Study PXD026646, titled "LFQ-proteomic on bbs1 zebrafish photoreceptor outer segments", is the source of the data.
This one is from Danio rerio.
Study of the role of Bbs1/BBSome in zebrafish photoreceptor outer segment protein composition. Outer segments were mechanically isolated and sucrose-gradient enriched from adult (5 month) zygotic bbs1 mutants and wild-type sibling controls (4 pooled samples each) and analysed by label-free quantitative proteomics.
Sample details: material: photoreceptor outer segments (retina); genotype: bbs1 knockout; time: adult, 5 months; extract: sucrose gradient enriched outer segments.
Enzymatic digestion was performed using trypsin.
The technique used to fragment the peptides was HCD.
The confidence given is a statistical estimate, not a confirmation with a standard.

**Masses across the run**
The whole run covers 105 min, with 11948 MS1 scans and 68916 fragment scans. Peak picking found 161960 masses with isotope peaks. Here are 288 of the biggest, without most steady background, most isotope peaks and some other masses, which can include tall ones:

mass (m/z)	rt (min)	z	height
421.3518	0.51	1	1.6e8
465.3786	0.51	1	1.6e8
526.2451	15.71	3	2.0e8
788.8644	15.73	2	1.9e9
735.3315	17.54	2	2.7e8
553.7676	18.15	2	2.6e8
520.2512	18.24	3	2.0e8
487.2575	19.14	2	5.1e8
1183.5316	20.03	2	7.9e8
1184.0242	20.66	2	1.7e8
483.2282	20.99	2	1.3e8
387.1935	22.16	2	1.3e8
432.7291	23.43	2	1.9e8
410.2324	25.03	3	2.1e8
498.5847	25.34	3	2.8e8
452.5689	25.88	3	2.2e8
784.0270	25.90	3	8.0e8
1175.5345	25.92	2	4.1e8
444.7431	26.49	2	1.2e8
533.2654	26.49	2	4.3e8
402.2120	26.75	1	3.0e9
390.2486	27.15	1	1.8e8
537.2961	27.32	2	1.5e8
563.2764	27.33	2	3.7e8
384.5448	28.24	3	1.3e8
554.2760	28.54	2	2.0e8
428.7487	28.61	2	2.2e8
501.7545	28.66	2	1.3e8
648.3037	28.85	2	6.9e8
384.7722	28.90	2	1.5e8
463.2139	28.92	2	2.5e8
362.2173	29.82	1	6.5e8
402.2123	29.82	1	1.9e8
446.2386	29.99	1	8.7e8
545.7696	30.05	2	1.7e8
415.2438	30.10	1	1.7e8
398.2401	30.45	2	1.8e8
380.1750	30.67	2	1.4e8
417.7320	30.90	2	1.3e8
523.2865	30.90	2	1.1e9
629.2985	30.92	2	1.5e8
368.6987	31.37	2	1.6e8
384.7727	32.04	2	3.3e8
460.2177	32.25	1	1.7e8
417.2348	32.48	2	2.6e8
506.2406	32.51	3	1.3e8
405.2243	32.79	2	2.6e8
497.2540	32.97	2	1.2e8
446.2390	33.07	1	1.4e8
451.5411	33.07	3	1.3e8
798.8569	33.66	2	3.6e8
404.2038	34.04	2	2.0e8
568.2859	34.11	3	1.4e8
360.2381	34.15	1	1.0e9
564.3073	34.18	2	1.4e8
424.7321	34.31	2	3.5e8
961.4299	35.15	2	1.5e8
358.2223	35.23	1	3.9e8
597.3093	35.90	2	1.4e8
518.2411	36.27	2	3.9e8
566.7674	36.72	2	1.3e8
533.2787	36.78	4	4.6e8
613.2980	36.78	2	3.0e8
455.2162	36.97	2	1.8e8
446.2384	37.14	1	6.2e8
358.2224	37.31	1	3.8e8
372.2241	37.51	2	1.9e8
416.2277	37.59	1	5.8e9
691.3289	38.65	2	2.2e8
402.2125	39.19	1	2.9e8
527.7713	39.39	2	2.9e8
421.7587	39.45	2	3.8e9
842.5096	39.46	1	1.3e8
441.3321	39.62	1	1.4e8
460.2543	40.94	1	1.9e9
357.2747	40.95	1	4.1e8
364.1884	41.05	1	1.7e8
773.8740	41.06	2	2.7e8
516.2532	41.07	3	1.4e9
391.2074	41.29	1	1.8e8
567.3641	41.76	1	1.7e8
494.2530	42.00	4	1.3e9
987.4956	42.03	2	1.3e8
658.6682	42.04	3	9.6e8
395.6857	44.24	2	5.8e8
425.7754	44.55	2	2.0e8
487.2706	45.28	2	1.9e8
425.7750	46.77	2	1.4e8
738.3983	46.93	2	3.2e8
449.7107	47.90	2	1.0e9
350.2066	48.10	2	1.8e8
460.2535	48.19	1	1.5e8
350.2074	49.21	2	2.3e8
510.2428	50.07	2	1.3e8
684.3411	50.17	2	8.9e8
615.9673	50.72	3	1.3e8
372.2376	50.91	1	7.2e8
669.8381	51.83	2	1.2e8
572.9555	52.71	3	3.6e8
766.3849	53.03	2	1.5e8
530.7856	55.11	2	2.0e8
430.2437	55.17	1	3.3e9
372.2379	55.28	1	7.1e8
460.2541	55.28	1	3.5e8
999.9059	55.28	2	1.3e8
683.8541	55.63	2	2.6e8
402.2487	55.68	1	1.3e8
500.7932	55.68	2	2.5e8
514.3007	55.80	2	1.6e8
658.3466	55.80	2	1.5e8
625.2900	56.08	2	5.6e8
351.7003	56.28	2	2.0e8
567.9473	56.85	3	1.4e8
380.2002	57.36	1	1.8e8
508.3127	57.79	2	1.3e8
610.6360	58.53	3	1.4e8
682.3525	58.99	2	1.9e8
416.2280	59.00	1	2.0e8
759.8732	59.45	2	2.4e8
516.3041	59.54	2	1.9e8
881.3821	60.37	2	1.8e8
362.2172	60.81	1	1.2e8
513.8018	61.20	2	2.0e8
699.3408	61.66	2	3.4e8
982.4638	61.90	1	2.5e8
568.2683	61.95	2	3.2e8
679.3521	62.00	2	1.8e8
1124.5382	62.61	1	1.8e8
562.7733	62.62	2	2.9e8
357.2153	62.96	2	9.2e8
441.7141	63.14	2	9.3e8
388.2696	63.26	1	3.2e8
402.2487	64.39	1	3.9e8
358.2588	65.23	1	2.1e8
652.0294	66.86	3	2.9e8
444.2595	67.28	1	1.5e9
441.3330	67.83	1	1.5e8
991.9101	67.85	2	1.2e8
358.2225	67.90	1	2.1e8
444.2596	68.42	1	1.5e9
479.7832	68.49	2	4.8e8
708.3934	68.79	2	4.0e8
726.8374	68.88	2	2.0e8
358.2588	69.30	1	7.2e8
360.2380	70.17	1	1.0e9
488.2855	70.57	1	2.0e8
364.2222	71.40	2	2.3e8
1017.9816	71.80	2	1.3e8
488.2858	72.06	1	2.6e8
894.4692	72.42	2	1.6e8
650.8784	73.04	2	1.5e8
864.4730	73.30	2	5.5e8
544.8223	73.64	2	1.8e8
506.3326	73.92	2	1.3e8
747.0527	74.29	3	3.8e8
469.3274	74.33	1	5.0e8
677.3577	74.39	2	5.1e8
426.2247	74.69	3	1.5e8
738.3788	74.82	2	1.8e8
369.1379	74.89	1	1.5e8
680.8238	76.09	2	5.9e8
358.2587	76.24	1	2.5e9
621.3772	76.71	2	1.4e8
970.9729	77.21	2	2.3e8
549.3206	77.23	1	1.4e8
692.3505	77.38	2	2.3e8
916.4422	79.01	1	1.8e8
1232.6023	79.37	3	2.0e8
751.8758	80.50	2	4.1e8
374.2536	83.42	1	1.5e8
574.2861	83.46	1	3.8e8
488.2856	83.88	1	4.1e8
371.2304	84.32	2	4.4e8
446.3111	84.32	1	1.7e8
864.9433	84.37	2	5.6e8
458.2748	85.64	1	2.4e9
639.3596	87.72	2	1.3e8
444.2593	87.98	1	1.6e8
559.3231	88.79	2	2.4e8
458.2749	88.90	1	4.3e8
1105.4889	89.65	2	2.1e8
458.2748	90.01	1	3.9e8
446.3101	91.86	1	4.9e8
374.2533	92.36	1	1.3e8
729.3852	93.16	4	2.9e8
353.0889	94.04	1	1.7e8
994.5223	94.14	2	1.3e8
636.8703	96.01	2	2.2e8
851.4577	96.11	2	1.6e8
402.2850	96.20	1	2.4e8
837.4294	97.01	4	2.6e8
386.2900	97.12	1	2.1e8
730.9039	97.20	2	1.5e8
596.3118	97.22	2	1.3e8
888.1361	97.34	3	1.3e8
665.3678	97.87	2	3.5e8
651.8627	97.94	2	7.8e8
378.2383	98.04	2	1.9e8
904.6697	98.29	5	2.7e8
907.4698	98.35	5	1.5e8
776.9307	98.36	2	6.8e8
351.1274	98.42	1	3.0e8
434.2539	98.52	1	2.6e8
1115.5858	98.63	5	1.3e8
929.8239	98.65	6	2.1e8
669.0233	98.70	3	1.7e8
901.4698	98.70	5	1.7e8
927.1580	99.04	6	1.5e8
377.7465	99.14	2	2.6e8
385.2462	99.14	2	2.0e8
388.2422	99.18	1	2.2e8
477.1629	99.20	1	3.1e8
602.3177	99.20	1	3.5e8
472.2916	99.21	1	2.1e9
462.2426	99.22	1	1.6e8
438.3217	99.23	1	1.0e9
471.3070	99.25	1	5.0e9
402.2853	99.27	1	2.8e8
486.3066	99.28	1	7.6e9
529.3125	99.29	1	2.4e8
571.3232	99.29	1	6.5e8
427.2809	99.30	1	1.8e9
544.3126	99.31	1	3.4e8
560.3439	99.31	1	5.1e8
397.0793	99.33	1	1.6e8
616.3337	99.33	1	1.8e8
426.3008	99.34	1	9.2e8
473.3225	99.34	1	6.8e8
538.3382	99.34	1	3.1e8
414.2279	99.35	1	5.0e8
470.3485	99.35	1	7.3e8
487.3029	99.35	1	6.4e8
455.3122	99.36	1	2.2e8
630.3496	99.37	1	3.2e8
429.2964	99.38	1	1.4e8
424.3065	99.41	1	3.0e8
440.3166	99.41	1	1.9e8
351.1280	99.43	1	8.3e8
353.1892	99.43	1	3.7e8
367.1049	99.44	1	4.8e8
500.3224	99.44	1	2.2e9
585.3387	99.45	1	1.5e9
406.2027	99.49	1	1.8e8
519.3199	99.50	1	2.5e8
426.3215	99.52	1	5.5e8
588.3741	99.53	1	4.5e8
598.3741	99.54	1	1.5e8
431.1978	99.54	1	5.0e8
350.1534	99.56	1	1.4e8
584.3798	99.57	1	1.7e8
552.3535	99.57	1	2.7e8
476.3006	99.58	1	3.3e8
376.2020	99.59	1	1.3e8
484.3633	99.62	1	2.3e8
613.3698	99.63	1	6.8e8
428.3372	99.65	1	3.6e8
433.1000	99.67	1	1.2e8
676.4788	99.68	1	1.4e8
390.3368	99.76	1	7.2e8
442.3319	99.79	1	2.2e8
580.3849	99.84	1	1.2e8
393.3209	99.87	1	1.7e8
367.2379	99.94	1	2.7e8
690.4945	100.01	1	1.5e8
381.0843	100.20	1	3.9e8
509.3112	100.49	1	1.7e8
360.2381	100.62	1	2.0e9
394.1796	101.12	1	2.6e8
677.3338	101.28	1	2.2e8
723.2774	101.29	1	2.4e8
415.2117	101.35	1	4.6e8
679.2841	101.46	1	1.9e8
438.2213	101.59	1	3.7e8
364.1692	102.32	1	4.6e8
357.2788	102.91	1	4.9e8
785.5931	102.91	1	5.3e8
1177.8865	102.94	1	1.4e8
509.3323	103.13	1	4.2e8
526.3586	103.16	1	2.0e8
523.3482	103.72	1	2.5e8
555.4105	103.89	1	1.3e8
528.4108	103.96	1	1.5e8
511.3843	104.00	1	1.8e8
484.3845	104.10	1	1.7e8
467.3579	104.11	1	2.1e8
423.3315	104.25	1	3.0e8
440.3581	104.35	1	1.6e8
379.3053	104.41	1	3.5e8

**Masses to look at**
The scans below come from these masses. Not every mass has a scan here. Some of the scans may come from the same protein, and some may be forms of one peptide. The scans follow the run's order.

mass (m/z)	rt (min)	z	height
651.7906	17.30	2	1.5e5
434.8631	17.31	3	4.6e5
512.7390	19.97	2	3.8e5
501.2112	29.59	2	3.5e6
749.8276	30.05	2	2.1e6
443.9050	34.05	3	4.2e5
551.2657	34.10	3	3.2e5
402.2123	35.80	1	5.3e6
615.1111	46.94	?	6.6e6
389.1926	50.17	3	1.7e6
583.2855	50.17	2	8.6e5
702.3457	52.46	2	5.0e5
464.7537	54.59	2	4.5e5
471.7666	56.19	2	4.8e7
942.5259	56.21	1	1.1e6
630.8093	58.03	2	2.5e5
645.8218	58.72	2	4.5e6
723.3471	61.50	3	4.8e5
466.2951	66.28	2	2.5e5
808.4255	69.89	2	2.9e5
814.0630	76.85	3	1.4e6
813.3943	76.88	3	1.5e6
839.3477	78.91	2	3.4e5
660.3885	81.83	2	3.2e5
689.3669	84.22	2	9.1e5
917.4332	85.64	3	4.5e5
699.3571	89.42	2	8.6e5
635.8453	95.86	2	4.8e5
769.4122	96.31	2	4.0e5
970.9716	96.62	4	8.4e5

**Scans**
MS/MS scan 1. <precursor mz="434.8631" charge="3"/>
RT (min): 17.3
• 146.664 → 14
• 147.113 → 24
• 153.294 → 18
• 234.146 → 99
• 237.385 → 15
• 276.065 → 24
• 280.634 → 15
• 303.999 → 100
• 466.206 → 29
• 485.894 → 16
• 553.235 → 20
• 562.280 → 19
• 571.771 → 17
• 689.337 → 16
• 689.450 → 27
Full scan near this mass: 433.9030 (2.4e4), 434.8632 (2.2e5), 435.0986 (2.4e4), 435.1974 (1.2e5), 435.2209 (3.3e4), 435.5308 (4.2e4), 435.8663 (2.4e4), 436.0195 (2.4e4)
Fragment ions: {"y1": 147.113, "y2": 234.146, "b2": 276.065, "HNVD internal": 466.206, "y5": 562.280, "y10(2+)": 571.771}
Proposed sequence: C[Carbamidomethyl]DLQSHNVDSK, fairly high
Source protein: small monomeric GTPase (kras, Q6AZA4)

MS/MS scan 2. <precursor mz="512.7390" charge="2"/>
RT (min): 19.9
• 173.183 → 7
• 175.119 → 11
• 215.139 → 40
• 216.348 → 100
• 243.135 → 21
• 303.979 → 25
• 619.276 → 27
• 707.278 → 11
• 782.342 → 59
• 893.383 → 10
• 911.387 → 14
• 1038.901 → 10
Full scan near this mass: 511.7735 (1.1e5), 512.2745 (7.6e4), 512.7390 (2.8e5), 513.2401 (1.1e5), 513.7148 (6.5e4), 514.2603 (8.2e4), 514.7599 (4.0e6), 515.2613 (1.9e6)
Fragment ions: {"y1": 175.119, "a2": 215.139, "b2": 243.135, "y5": 619.276, "y6": 782.342, "y7-H2O": 893.383, "y7": 911.387}
Proposed sequence: LEYSQNDR, high
Source protein: Nucleolin (ncl, F1R6L6)

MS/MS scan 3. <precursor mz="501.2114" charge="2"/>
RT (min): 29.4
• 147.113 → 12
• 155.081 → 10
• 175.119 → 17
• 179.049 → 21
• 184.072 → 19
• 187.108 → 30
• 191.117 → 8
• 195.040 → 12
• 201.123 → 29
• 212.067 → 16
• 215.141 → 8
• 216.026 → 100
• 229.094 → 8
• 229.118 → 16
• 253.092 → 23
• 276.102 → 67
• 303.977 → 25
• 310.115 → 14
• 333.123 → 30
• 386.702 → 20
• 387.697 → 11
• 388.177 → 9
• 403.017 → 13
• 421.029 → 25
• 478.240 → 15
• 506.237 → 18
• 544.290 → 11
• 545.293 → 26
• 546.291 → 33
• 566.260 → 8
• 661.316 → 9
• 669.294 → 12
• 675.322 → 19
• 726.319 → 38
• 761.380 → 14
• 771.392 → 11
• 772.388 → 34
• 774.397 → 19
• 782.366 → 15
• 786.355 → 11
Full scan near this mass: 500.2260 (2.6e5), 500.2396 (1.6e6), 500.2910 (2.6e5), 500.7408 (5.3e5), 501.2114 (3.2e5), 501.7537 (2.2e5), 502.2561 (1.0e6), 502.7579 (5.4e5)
Fragment ions: {"y1": 179.049, "b2": 253.092, "y2": 276.102, "b3": 310.115, "y3": 333.123, "a5": 478.240, "b5": 506.237, "b6": 669.294, "b7": 726.319}
Proposed sequence: DHGPVYGPC[Carbamidomethyl], high
Source protein: Cellular retinaldehyde-binding protein a (rlbp1a, Q6PC74)

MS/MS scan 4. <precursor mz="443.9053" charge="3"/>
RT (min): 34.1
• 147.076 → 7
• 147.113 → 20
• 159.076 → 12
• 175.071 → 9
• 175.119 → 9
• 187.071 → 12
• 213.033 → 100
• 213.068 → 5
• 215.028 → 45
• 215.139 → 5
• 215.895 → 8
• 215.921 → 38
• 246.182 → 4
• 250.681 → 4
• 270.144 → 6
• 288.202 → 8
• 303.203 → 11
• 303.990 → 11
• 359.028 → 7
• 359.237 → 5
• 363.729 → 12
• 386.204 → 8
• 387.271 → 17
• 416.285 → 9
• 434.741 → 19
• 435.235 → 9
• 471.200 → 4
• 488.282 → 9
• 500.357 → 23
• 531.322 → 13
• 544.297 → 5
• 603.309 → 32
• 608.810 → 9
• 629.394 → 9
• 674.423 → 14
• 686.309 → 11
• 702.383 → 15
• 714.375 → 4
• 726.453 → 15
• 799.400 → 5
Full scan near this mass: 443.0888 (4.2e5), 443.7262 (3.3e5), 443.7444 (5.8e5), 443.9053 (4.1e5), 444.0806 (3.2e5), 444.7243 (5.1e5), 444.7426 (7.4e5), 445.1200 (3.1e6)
Fragment ions: {"y1": 147.113, "a2": 215.139, "y2": 246.182, "y5": 531.322, "y10(2+)": 544.297, "y11(2+)": 608.810, "b6": 686.309, "b7": 799.400}
Proposed sequence: LEDRDGLPTSVK, fairly high
Source protein: Cysteine--tRNA ligase, cytoplasmic (cars1, E7FDV9)
Likely co-fragmented peptide: C[Carbamidomethyl]PNVIGVK, charge 2, m/z 443.74; its peaks: y3 303.203, y4 416.285, b4 471.200, y7 726.453

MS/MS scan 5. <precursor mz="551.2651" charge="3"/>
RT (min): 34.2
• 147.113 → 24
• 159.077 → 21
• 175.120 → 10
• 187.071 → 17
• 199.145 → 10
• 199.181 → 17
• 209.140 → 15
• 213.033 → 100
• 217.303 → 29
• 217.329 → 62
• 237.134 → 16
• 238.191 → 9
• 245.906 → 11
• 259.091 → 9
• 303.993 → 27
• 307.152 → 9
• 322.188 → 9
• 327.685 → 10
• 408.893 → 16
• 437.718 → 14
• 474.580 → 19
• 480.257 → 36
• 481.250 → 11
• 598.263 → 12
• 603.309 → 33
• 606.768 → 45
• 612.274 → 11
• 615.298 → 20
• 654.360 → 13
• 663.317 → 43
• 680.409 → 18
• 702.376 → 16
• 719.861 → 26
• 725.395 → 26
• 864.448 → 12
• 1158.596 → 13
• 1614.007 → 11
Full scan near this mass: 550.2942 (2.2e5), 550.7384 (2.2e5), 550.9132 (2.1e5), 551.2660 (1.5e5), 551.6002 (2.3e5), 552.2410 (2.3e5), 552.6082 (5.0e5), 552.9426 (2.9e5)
Fragment ions: none
Proposed sequence: none found

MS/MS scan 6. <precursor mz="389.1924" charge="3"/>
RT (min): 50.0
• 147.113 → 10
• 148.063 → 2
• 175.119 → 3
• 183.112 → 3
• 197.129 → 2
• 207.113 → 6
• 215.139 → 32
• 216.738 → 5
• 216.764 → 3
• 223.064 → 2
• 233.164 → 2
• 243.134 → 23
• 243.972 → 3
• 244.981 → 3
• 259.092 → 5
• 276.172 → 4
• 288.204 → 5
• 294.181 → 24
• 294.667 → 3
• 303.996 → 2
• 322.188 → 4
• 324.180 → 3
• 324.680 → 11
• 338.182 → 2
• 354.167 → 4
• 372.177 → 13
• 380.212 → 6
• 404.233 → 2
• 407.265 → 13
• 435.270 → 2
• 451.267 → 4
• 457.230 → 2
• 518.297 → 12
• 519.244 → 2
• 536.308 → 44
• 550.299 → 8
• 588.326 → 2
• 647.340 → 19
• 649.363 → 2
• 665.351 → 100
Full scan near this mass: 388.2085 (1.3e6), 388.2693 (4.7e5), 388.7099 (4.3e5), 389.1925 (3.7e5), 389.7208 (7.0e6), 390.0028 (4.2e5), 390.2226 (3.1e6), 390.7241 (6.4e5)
Fragment ions: {"y1": 175.119, "a2": 207.113, "y4(2+)": 294.667, "y2": 338.182, "y3": 451.267, "y7-H2O(2+)": 457.230, "y4": 588.326}
Proposed sequence: SFEDVHLYR, fairly high
Source protein: a variant or close relative of small monomeric GTPase (kras, Q6AZA4)

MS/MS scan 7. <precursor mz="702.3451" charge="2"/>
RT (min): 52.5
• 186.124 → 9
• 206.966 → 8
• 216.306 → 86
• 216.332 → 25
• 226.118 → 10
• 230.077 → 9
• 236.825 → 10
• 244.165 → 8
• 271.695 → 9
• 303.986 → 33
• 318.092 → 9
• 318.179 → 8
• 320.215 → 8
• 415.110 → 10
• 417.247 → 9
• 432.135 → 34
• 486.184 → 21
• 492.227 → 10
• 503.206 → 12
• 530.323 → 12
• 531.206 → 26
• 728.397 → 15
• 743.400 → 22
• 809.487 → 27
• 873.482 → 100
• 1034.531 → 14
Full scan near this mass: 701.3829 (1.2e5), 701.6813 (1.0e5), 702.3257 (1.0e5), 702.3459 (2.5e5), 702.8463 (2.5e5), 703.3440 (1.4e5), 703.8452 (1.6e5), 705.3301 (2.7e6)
Fragment ions: {"b3": 318.092, "y3": 318.179, "b4-NH3": 415.110, "y4": 417.247, "b4": 432.135, "a5": 503.206, "y5": 530.323, "b5": 531.206, "y8-CH4SO": 809.487, "y8": 873.482}
Proposed sequence: DSDNVPM[Oxidation]VLVGNK, high
Source protein: a variant or close relative of small monomeric GTPase (kras, Q6AZA4)

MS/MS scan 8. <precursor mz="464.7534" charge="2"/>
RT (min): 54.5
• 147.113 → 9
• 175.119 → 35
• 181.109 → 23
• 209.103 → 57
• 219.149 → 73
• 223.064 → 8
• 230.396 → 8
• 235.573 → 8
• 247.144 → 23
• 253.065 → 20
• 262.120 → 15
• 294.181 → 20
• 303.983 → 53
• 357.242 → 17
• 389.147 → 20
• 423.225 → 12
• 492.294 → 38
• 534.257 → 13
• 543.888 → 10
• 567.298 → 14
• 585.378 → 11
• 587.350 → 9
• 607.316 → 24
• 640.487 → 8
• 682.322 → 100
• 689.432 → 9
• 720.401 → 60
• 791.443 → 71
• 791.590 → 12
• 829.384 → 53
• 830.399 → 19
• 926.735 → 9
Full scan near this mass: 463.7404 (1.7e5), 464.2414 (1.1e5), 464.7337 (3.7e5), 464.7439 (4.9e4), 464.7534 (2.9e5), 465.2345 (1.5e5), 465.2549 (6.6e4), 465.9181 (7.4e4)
Fragment ions: {"y1": 175.119, "a2": 181.109, "b2": 209.103, "y4": 492.294, "b6": 607.316, "y6": 720.401, "y7": 791.443}
Proposed sequence: HALDGLFR, high
Source protein: Mitochondrial dicarboxylate carrier (slc25a10b, Q7ZWA7)

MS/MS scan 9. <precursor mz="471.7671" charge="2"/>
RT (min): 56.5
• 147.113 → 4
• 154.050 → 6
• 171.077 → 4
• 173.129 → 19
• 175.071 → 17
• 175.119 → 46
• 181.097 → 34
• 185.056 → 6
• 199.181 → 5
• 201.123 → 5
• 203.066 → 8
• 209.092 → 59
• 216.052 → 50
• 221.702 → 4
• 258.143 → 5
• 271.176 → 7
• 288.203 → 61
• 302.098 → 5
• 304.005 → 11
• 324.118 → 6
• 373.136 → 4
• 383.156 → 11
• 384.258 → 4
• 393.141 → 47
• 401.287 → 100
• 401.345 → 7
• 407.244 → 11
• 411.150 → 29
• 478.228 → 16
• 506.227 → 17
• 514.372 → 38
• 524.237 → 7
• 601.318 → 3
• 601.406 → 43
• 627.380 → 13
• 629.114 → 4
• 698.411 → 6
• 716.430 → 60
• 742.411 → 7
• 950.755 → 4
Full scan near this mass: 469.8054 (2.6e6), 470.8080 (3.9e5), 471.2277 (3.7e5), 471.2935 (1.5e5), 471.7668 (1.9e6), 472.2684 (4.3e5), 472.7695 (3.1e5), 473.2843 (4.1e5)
Fragment ions: {"SL-CO internal": 173.129, "DS-CO internal": 175.071, "y1": 175.119, "DS-H2O internal": 185.056, "SL internal": 201.123, "DS internal": 203.066, "b2-H2O": 209.092, "y2-NH3": 271.176, "y2": 288.203, "b3-H2O": 324.118, "y3-NH3": 384.258, "y3": 401.287, "y7(2+)": 407.244, "b4-H2O": 411.150, "y4": 514.372, "b5-H2O": 524.237, "y5": 601.406, "y6": 716.430}
Proposed sequence: EPDSLLLR, high
Source protein: Cellular retinaldehyde-binding protein a (rlbp1a, Q6PC74)

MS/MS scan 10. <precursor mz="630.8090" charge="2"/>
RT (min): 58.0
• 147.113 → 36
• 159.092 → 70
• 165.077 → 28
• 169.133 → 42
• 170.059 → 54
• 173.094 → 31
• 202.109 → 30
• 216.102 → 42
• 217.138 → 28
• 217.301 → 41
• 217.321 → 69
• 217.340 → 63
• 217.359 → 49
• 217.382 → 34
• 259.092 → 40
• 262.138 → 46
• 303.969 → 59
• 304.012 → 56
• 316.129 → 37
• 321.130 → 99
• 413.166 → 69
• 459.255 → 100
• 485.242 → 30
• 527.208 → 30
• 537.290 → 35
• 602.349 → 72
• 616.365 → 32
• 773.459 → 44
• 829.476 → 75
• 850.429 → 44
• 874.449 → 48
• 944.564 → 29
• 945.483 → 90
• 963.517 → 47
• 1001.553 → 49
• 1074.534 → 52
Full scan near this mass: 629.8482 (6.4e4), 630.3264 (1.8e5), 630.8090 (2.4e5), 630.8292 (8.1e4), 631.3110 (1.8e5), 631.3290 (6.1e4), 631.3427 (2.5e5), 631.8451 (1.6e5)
Fragment ions: {"y1": 147.113, "W immonium": 159.092, "b2": 316.129, "y5": 616.365, "y7": 874.449, "y8": 945.483, "y9": 1074.534}
Proposed sequence: WEAEEIELNK, high
Source protein: Cysteine--tRNA ligase, cytoplasmic (cars1, E7FDV9)

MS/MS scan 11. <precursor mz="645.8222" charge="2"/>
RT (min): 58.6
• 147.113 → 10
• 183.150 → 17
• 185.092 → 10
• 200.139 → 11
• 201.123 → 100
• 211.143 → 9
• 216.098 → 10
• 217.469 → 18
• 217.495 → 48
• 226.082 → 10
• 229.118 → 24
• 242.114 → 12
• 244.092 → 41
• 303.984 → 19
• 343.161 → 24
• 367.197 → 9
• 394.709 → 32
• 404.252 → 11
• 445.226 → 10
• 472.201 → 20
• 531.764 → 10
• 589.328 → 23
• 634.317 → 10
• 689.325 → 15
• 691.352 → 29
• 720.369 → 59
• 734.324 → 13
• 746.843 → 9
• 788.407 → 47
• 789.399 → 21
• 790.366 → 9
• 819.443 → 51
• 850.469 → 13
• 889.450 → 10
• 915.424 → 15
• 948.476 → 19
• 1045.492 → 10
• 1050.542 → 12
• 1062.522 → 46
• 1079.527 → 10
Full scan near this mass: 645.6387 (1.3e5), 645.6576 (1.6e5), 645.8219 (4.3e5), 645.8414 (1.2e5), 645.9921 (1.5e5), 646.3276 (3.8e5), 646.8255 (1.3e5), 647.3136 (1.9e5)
Fragment ions: {"y1": 147.113, "a2": 201.123, "NE-CO internal": 216.098, "NE-H2O internal": 226.082, "b2": 229.118, "NE internal": 244.092, "b3": 343.161, "y4": 404.252, "b4": 472.201, "y10(2+)": 531.764, "y6": 589.328, "y7": 720.369, "y8": 819.443, "y9": 948.476, "y10-NH3": 1045.492, "y10": 1062.522}
Proposed sequence: DINEVMNAGLSK, high
Source protein: Large ribosomal subunit protein P2 (rplp2a, Q6PBJ9)

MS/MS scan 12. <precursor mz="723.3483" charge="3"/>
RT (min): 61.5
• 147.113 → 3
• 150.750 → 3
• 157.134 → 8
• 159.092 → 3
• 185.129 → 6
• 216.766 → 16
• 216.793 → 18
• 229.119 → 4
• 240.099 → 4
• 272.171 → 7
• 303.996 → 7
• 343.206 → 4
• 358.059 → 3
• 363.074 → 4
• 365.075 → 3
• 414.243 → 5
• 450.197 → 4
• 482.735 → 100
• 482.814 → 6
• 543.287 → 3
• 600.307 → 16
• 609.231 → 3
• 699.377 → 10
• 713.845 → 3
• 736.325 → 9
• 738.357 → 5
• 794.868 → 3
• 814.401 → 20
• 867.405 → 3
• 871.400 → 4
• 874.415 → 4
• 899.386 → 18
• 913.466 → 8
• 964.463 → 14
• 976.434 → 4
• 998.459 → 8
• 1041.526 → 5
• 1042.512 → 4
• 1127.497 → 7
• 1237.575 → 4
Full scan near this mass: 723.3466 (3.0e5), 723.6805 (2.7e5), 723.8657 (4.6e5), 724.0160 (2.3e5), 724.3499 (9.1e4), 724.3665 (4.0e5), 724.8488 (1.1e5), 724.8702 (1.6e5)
Fragment ions: {"y2": 272.171, "y3": 343.206, "y4": 414.243, "b8(2+)": 450.197, "y5": 543.287, "y6": 600.307, "y7": 699.377, "b7": 736.325, "y8": 814.401, "b8": 899.386, "y9": 913.466, "b9": 998.459, "y10": 1041.526, "b10": 1127.497}
Proposed sequence: HPDADSLYVEQVDVGEAAPR, high
Source protein: Aminoacyl tRNA synthase complex-interacting multifunctional protein 1a (aimp1a, Q0P3U2)

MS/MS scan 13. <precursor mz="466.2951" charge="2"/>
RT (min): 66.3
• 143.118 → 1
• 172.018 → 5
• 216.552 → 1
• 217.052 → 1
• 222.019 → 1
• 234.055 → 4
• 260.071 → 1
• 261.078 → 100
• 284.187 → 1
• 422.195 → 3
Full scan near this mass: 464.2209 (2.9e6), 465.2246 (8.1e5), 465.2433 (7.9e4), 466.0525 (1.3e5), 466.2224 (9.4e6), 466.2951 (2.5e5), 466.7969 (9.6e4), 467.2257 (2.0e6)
Fragment ions: {"a2": 143.118}
Proposed sequence: GLSITLVTK, low
Source protein: Glutathione reductase, mitochondrial isoform X1 (gsr, A0A8M2BHF6), if the peptide is right

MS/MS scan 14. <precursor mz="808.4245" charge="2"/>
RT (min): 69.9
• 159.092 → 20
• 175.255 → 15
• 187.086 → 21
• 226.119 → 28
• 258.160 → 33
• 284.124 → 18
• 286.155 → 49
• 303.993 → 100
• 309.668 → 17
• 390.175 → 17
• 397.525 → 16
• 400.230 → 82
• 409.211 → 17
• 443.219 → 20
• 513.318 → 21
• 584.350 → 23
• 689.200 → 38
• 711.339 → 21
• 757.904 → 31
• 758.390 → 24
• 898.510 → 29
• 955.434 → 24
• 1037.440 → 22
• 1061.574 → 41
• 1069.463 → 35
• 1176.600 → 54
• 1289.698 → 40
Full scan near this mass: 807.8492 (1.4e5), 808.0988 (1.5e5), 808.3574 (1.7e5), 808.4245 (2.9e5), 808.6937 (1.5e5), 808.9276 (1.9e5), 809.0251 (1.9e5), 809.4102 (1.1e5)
Fragment ions: {"PQ internal": 226.119, "y3": 400.230, "y4": 513.318, "y5": 584.350, "y13(2+)": 757.904, "y8": 898.510, "y9": 1061.574, "y10": 1176.600}
Proposed sequence: TPQLDYNSLALPQR, high
Source protein: EGF domain-specific O-linked N-acetylglucosamine transferase (eogt, A0A8M2B2Q0)

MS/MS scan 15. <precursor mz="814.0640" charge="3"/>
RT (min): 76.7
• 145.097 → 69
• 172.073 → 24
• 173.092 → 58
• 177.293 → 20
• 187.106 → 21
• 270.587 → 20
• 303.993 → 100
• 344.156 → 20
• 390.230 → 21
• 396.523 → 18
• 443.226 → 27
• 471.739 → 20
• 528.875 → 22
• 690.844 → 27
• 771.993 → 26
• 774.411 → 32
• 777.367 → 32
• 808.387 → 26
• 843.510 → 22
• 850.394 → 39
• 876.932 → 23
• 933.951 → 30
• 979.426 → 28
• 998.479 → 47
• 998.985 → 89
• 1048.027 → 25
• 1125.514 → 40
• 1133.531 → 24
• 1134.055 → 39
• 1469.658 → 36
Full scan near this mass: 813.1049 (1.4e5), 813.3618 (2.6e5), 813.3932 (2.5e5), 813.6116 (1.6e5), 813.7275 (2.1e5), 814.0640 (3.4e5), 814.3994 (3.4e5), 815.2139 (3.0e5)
Fragment ions: {"a2": 145.097, "b2": 173.092, "y3-NH3(2+)": 187.106, "b4": 344.156, "y3": 390.230, "b5": 443.226, "y7": 777.367, "y17(2+)": 933.951, "y18(2+)": 998.479, "y18(2+) M+1": 998.985, "y19(2+)": 1048.027, "y21(2+)": 1133.531, "y13": 1469.658}
Proposed sequence: TAGNVEANLVESSEFLSNADDKK isolated at M+2, fairly high
Source protein: Sodium-coupled neutral amino acid transporter 3a (slc38a3a, A5PLD2)

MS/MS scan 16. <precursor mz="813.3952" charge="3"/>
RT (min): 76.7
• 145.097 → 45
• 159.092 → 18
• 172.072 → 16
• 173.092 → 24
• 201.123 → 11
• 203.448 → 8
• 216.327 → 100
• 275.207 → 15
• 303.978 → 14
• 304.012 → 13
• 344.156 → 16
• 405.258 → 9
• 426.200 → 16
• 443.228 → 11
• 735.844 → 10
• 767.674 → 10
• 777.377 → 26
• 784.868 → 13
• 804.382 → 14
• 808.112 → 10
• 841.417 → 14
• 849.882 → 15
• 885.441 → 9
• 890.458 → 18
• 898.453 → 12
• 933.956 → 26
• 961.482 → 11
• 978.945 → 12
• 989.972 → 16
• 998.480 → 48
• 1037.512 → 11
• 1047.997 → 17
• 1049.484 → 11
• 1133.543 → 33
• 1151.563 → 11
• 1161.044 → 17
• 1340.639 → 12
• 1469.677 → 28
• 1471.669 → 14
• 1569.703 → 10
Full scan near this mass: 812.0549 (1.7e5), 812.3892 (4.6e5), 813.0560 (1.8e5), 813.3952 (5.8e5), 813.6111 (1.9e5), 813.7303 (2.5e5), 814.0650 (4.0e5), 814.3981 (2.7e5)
Fragment ions: {"a2": 145.097, "GN internal": 172.072, "b2": 173.092, "LS internal": 201.123, "y2": 275.207, "b4": 344.156, "b5-NH3": 426.200, "b5": 443.228, "y7": 777.377, "y14(2+)": 784.868, "y15(2+)": 841.417, "y8": 890.458, "y17(2+)": 933.956, "y18-NH3(2+)": 989.972, "y18(2+)": 998.480, "y9": 1037.512, "y21(2+)": 1133.543, "y12": 1340.639, "y13": 1469.677}
Proposed sequence: TAGNVEANLVESSEFLSNADDKK, high
Source protein: Sodium-coupled neutral amino acid transporter 3a (slc38a3a, A5PLD2)

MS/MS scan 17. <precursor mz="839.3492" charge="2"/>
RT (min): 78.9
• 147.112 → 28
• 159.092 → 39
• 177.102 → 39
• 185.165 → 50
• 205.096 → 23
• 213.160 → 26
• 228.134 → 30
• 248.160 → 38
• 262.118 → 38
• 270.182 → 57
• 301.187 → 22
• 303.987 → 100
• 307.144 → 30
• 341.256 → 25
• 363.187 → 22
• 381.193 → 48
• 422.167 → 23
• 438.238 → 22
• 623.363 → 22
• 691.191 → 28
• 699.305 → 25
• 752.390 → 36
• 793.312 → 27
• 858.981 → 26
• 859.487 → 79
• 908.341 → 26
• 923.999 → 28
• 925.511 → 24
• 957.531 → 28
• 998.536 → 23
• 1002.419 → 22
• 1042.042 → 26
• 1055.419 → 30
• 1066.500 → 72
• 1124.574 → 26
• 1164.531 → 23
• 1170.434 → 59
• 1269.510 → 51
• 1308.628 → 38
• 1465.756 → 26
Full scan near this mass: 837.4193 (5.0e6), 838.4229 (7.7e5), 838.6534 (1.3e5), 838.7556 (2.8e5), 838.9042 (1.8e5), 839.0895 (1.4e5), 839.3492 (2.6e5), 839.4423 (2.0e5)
Fragment ions: {"y1": 147.112, "a2": 177.102, "b2": 205.096, "b3": 262.118, "y2": 307.144, "y3": 422.167, "y6": 793.312, "y7": 908.341, "y8": 1055.419, "y9": 1170.434, "y10": 1269.510}
Proposed sequence: GFGFVDFDNEQDC[Carbamidomethyl]K, high
Source protein: Nucleolin (ncl, F1R6L6)

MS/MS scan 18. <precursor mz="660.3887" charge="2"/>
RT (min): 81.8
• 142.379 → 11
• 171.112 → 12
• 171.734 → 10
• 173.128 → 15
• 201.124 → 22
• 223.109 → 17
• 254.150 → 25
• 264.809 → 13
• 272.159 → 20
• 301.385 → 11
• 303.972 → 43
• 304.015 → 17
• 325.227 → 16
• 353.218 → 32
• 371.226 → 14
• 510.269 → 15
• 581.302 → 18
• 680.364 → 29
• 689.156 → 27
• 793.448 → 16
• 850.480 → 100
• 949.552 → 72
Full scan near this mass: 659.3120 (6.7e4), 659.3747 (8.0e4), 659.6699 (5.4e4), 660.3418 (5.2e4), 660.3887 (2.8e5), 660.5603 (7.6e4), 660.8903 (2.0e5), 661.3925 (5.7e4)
Fragment ions: {"b2": 171.112, "TV-CO internal": 173.128, "TV internal": 201.124, "b3-H2O": 254.150, "b3": 272.159, "b4-H2O": 353.218, "b4": 371.226, "y4": 510.269, "y5": 581.302, "y6": 680.364, "y7": 793.448, "y8": 850.480, "y9": 949.552}
Proposed sequence: VATVVGLVATAYR, high
Source protein: NADH dehydrogenase [ubiquinone] 1 alpha subcomplex subunit 11 (ndufa11, Q7SXE9)

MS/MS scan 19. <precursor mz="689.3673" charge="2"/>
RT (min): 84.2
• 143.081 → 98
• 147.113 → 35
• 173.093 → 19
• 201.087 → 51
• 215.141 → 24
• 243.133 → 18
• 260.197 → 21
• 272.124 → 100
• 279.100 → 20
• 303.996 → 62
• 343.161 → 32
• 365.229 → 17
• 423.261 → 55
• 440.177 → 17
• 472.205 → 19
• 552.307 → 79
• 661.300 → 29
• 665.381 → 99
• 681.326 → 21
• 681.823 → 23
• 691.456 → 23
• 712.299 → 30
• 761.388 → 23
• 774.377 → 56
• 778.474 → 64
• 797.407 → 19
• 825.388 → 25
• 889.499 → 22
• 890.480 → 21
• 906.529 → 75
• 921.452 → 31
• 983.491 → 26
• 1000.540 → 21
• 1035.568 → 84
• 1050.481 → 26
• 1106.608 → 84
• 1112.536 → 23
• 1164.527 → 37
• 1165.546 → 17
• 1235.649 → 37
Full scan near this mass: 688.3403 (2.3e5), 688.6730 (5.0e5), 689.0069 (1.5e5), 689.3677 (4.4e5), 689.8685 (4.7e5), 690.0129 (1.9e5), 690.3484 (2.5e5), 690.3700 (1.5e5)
Fragment ions: {"b2": 143.081, "y1": 147.113, "AE-CO internal": 173.093, "AE internal": 201.087, "IE-CO internal": 215.141, "IE internal": 243.133, "y2": 260.197, "b3": 272.124, "b4": 343.161, "y3": 423.261, "b5": 472.205, "y4": 552.307, "y5": 665.381, "y6": 778.474, "y7-NH3": 889.499, "y7": 906.529, "y8": 1035.568, "y9": 1106.608, "y10": 1235.649}
Proposed sequence: AAEAEQIIEYLK, high
Source protein: Aminoacyl tRNA synthase complex-interacting multifunctional protein 1a (aimp1a, Q0P3U2)

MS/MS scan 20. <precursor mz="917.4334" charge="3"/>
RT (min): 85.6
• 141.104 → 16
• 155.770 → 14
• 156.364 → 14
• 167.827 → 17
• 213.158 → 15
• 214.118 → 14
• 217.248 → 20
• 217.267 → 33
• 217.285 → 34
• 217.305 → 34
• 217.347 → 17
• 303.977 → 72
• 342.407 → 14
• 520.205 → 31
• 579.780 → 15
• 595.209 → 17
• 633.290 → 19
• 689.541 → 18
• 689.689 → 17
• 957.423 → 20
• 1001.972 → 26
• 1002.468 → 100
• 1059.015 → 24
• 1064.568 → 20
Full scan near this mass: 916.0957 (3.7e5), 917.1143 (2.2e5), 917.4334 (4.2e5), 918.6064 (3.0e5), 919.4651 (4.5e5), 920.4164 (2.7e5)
Fragment ions: {"b5": 520.205, "b6": 633.290, "y19(2+)": 1002.468, "y20(2+)": 1059.015}
Proposed sequence: DFGAEILPPDFDGTGPAC[Carbamidomethyl]DGRETAIK isolated at M+1, low
Source protein: Cellular retinaldehyde-binding protein a (rlbp1a, Q6PC74), if the peptide is right

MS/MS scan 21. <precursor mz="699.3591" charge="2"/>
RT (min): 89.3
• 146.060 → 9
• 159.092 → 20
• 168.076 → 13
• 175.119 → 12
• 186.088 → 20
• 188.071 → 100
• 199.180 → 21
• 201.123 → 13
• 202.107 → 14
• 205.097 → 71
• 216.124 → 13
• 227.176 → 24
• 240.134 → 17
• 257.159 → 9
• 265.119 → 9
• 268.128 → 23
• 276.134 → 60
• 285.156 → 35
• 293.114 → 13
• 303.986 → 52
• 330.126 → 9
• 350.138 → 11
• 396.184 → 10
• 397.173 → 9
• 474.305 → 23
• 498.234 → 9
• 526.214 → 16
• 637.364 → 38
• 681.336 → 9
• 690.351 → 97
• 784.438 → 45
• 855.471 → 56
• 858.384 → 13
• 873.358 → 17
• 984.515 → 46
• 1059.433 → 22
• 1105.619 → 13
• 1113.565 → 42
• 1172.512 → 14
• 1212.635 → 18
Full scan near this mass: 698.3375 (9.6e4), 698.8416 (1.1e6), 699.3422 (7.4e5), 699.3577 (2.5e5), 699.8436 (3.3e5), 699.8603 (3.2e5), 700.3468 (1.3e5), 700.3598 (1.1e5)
Fragment ions: {"b2-H2O": 168.076, "y1": 175.119, "b2": 186.088, "SL internal": 201.123, "a3": 257.159, "b3-NH3": 268.128, "b3": 285.156, "b4-H2O": 396.184, "b4-NH3": 397.173, "y4": 474.305, "b5-NH3": 526.214, "y5": 637.364, "prec-H2O(2+)": 690.351, "y6": 784.438, "y7": 855.471, "y8": 984.515, "y9": 1113.565, "y10": 1212.635}
Proposed sequence: QGVEEAFYSLVR, high
Source protein: a variant or close relative of small monomeric GTPase (kras, Q6AZA4)

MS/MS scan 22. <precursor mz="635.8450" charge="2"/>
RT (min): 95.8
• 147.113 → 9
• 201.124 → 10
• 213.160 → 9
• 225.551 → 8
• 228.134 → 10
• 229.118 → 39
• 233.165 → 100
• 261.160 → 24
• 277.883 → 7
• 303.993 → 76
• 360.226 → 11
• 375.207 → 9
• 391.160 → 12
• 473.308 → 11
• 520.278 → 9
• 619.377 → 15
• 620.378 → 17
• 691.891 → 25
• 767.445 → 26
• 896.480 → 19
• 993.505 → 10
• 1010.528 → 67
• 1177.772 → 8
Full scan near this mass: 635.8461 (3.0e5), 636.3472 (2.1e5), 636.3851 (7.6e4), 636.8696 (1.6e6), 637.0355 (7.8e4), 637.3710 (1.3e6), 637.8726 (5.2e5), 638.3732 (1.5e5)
Fragment ions: {"y1": 147.113, "IN internal": 228.134, "a2": 233.165, "b2": 261.160, "y3": 360.226, "b3": 375.207, "NEF internal": 391.160, "y4": 473.308, "y5": 620.378, "y6": 767.445, "y7": 896.480, "y8-NH3": 993.505, "y8": 1010.528}
Proposed sequence: FINEFFLNVK, high
Source protein: Cysteine--tRNA ligase, cytoplasmic (cars1, E7FDV9)

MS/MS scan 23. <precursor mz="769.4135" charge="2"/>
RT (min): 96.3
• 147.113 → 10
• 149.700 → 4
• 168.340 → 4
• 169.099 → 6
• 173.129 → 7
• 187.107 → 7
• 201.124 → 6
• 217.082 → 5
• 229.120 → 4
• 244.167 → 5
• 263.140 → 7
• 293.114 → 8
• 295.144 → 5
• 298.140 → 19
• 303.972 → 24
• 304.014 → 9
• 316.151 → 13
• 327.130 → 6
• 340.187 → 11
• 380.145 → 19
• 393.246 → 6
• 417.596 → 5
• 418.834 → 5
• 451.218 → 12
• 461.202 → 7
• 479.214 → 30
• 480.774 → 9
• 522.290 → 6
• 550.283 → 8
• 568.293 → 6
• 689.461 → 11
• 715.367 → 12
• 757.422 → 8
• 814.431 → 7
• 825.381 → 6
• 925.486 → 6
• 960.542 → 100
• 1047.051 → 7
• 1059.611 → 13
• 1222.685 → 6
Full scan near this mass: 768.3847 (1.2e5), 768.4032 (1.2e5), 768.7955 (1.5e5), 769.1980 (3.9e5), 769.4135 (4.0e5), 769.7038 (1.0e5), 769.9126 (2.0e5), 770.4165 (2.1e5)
Fragment ions: {"y1": 147.113, "b2-H2O": 169.099, "b2": 187.107, "VE-CO internal": 201.124, "SE internal": 217.082, "VE internal": 229.120, "YV internal": 263.140, "EY internal": 293.114, "b3-H2O": 298.140, "b3": 316.151, "PEI internal": 340.187, "SEY internal": 380.145, "y3": 393.246, "a4": 451.218, "b4-H2O": 461.202, "b4": 479.214, "y8(2+)": 480.774, "y4": 522.290, "PEIVEF internal": 715.367, "y8": 960.542, "y9": 1059.611, "y10": 1222.685}
Proposed sequence: VSEYVPEIVEFVK, high
Source protein: Cysteine--tRNA ligase, cytoplasmic (cars1, E7FDV9)

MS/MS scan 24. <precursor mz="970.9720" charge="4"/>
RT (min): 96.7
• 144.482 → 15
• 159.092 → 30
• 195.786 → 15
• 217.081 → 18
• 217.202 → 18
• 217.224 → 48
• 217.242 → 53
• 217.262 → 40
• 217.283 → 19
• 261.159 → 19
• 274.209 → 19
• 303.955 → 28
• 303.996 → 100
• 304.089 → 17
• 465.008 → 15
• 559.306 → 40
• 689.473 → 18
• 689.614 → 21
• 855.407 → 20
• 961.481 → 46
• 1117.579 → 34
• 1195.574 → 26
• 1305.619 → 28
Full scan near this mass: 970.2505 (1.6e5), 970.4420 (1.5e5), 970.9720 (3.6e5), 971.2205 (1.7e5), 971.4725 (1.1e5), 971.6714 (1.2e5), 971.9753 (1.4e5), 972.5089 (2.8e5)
Fragment ions: none
Proposed sequence: unassigned

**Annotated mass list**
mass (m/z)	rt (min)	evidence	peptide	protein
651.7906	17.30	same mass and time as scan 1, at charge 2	C[Carbamidomethyl]DLQSHNVDSK	kras
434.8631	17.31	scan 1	C[Carbamidomethyl]DLQSHNVDSK	kras
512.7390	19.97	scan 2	LEYSQNDR	ncl
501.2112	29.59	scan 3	DHGPVYGPC[Carbamidomethyl]	rlbp1a
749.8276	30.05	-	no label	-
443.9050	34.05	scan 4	LEDRDGLPTSVK	cars1
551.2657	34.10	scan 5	no label	-
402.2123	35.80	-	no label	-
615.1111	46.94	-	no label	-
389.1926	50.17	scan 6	SFEDVHLYR	a variant or close relative of kras
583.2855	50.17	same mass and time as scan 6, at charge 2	SFEDVHLYR	a variant or close relative of kras
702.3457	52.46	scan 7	DSDNVPM[Oxidation]VLVGNK	a variant or close relative of kras
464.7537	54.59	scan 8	HALDGLFR	slc25a10b
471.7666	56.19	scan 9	EPDSLLLR	rlbp1a
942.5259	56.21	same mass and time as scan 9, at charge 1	EPDSLLLR	rlbp1a
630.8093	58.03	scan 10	WEAEEIELNK	cars1
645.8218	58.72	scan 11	DINEVMNAGLSK	rplp2a
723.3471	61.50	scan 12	HPDADSLYVEQVDVGEAAPR	aimp1a
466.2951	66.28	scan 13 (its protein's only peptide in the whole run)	GLSITLVTK (uncertain)	gsr, if the peptide is right (rests on one peptide)
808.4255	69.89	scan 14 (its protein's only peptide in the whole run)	TPQLDYNSLALPQR	eogt (rests on one peptide)
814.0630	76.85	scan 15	TAGNVEANLVESSEFLSNADDKK isolated at M+2	slc38a3a
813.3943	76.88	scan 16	TAGNVEANLVESSEFLSNADDKK	slc38a3a
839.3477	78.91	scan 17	GFGFVDFDNEQDC[Carbamidomethyl]K	ncl
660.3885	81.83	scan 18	VATVVGLVATAYR	ndufa11
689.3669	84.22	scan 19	AAEAEQIIEYLK	aimp1a
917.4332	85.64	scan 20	DFGAEILPPDFDGTGPAC[Carbamidomethyl]DGRETAIK isolated at M+1 (uncertain)	rlbp1a, if the peptide is right
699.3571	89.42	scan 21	QGVEEAFYSLVR	a variant or close relative of kras
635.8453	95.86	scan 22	FINEFFLNVK	cars1
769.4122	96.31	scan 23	VSEYVPEIVEFVK	cars1
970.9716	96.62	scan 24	no label	-

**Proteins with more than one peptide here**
- Scans 1, 6, 7 and 21: 4 peptides of small monomeric GTPase (kras, Q6AZA4) or of its close relatives.
- Scans 2 and 17: 2 peptides of Nucleolin (ncl, F1R6L6). These scans cover residues 533-540 and 593-606 of its 705 residues.
- Scans 3 and 9: 2 peptides of Cellular retinaldehyde-binding protein a (rlbp1a, Q6PC74). These scans cover residues 28-36 and 90-97 of its 312 residues. Scan 20 may belong here too.
- Scans 4, 10, 22 and 23: 4 peptides of Cysteine--tRNA ligase, cytoplasmic (cars1, E7FDV9). These scans cover residues 319-331, 536-545, 561-570 and 707-718 of its 824 residues.
- Scans 12 and 19: 2 peptides of Aminoacyl tRNA synthase complex-interacting multifunctional protein 1a (aimp1a, Q0P3U2). These scans cover residues 24-35 and 171-190 of its 315 residues.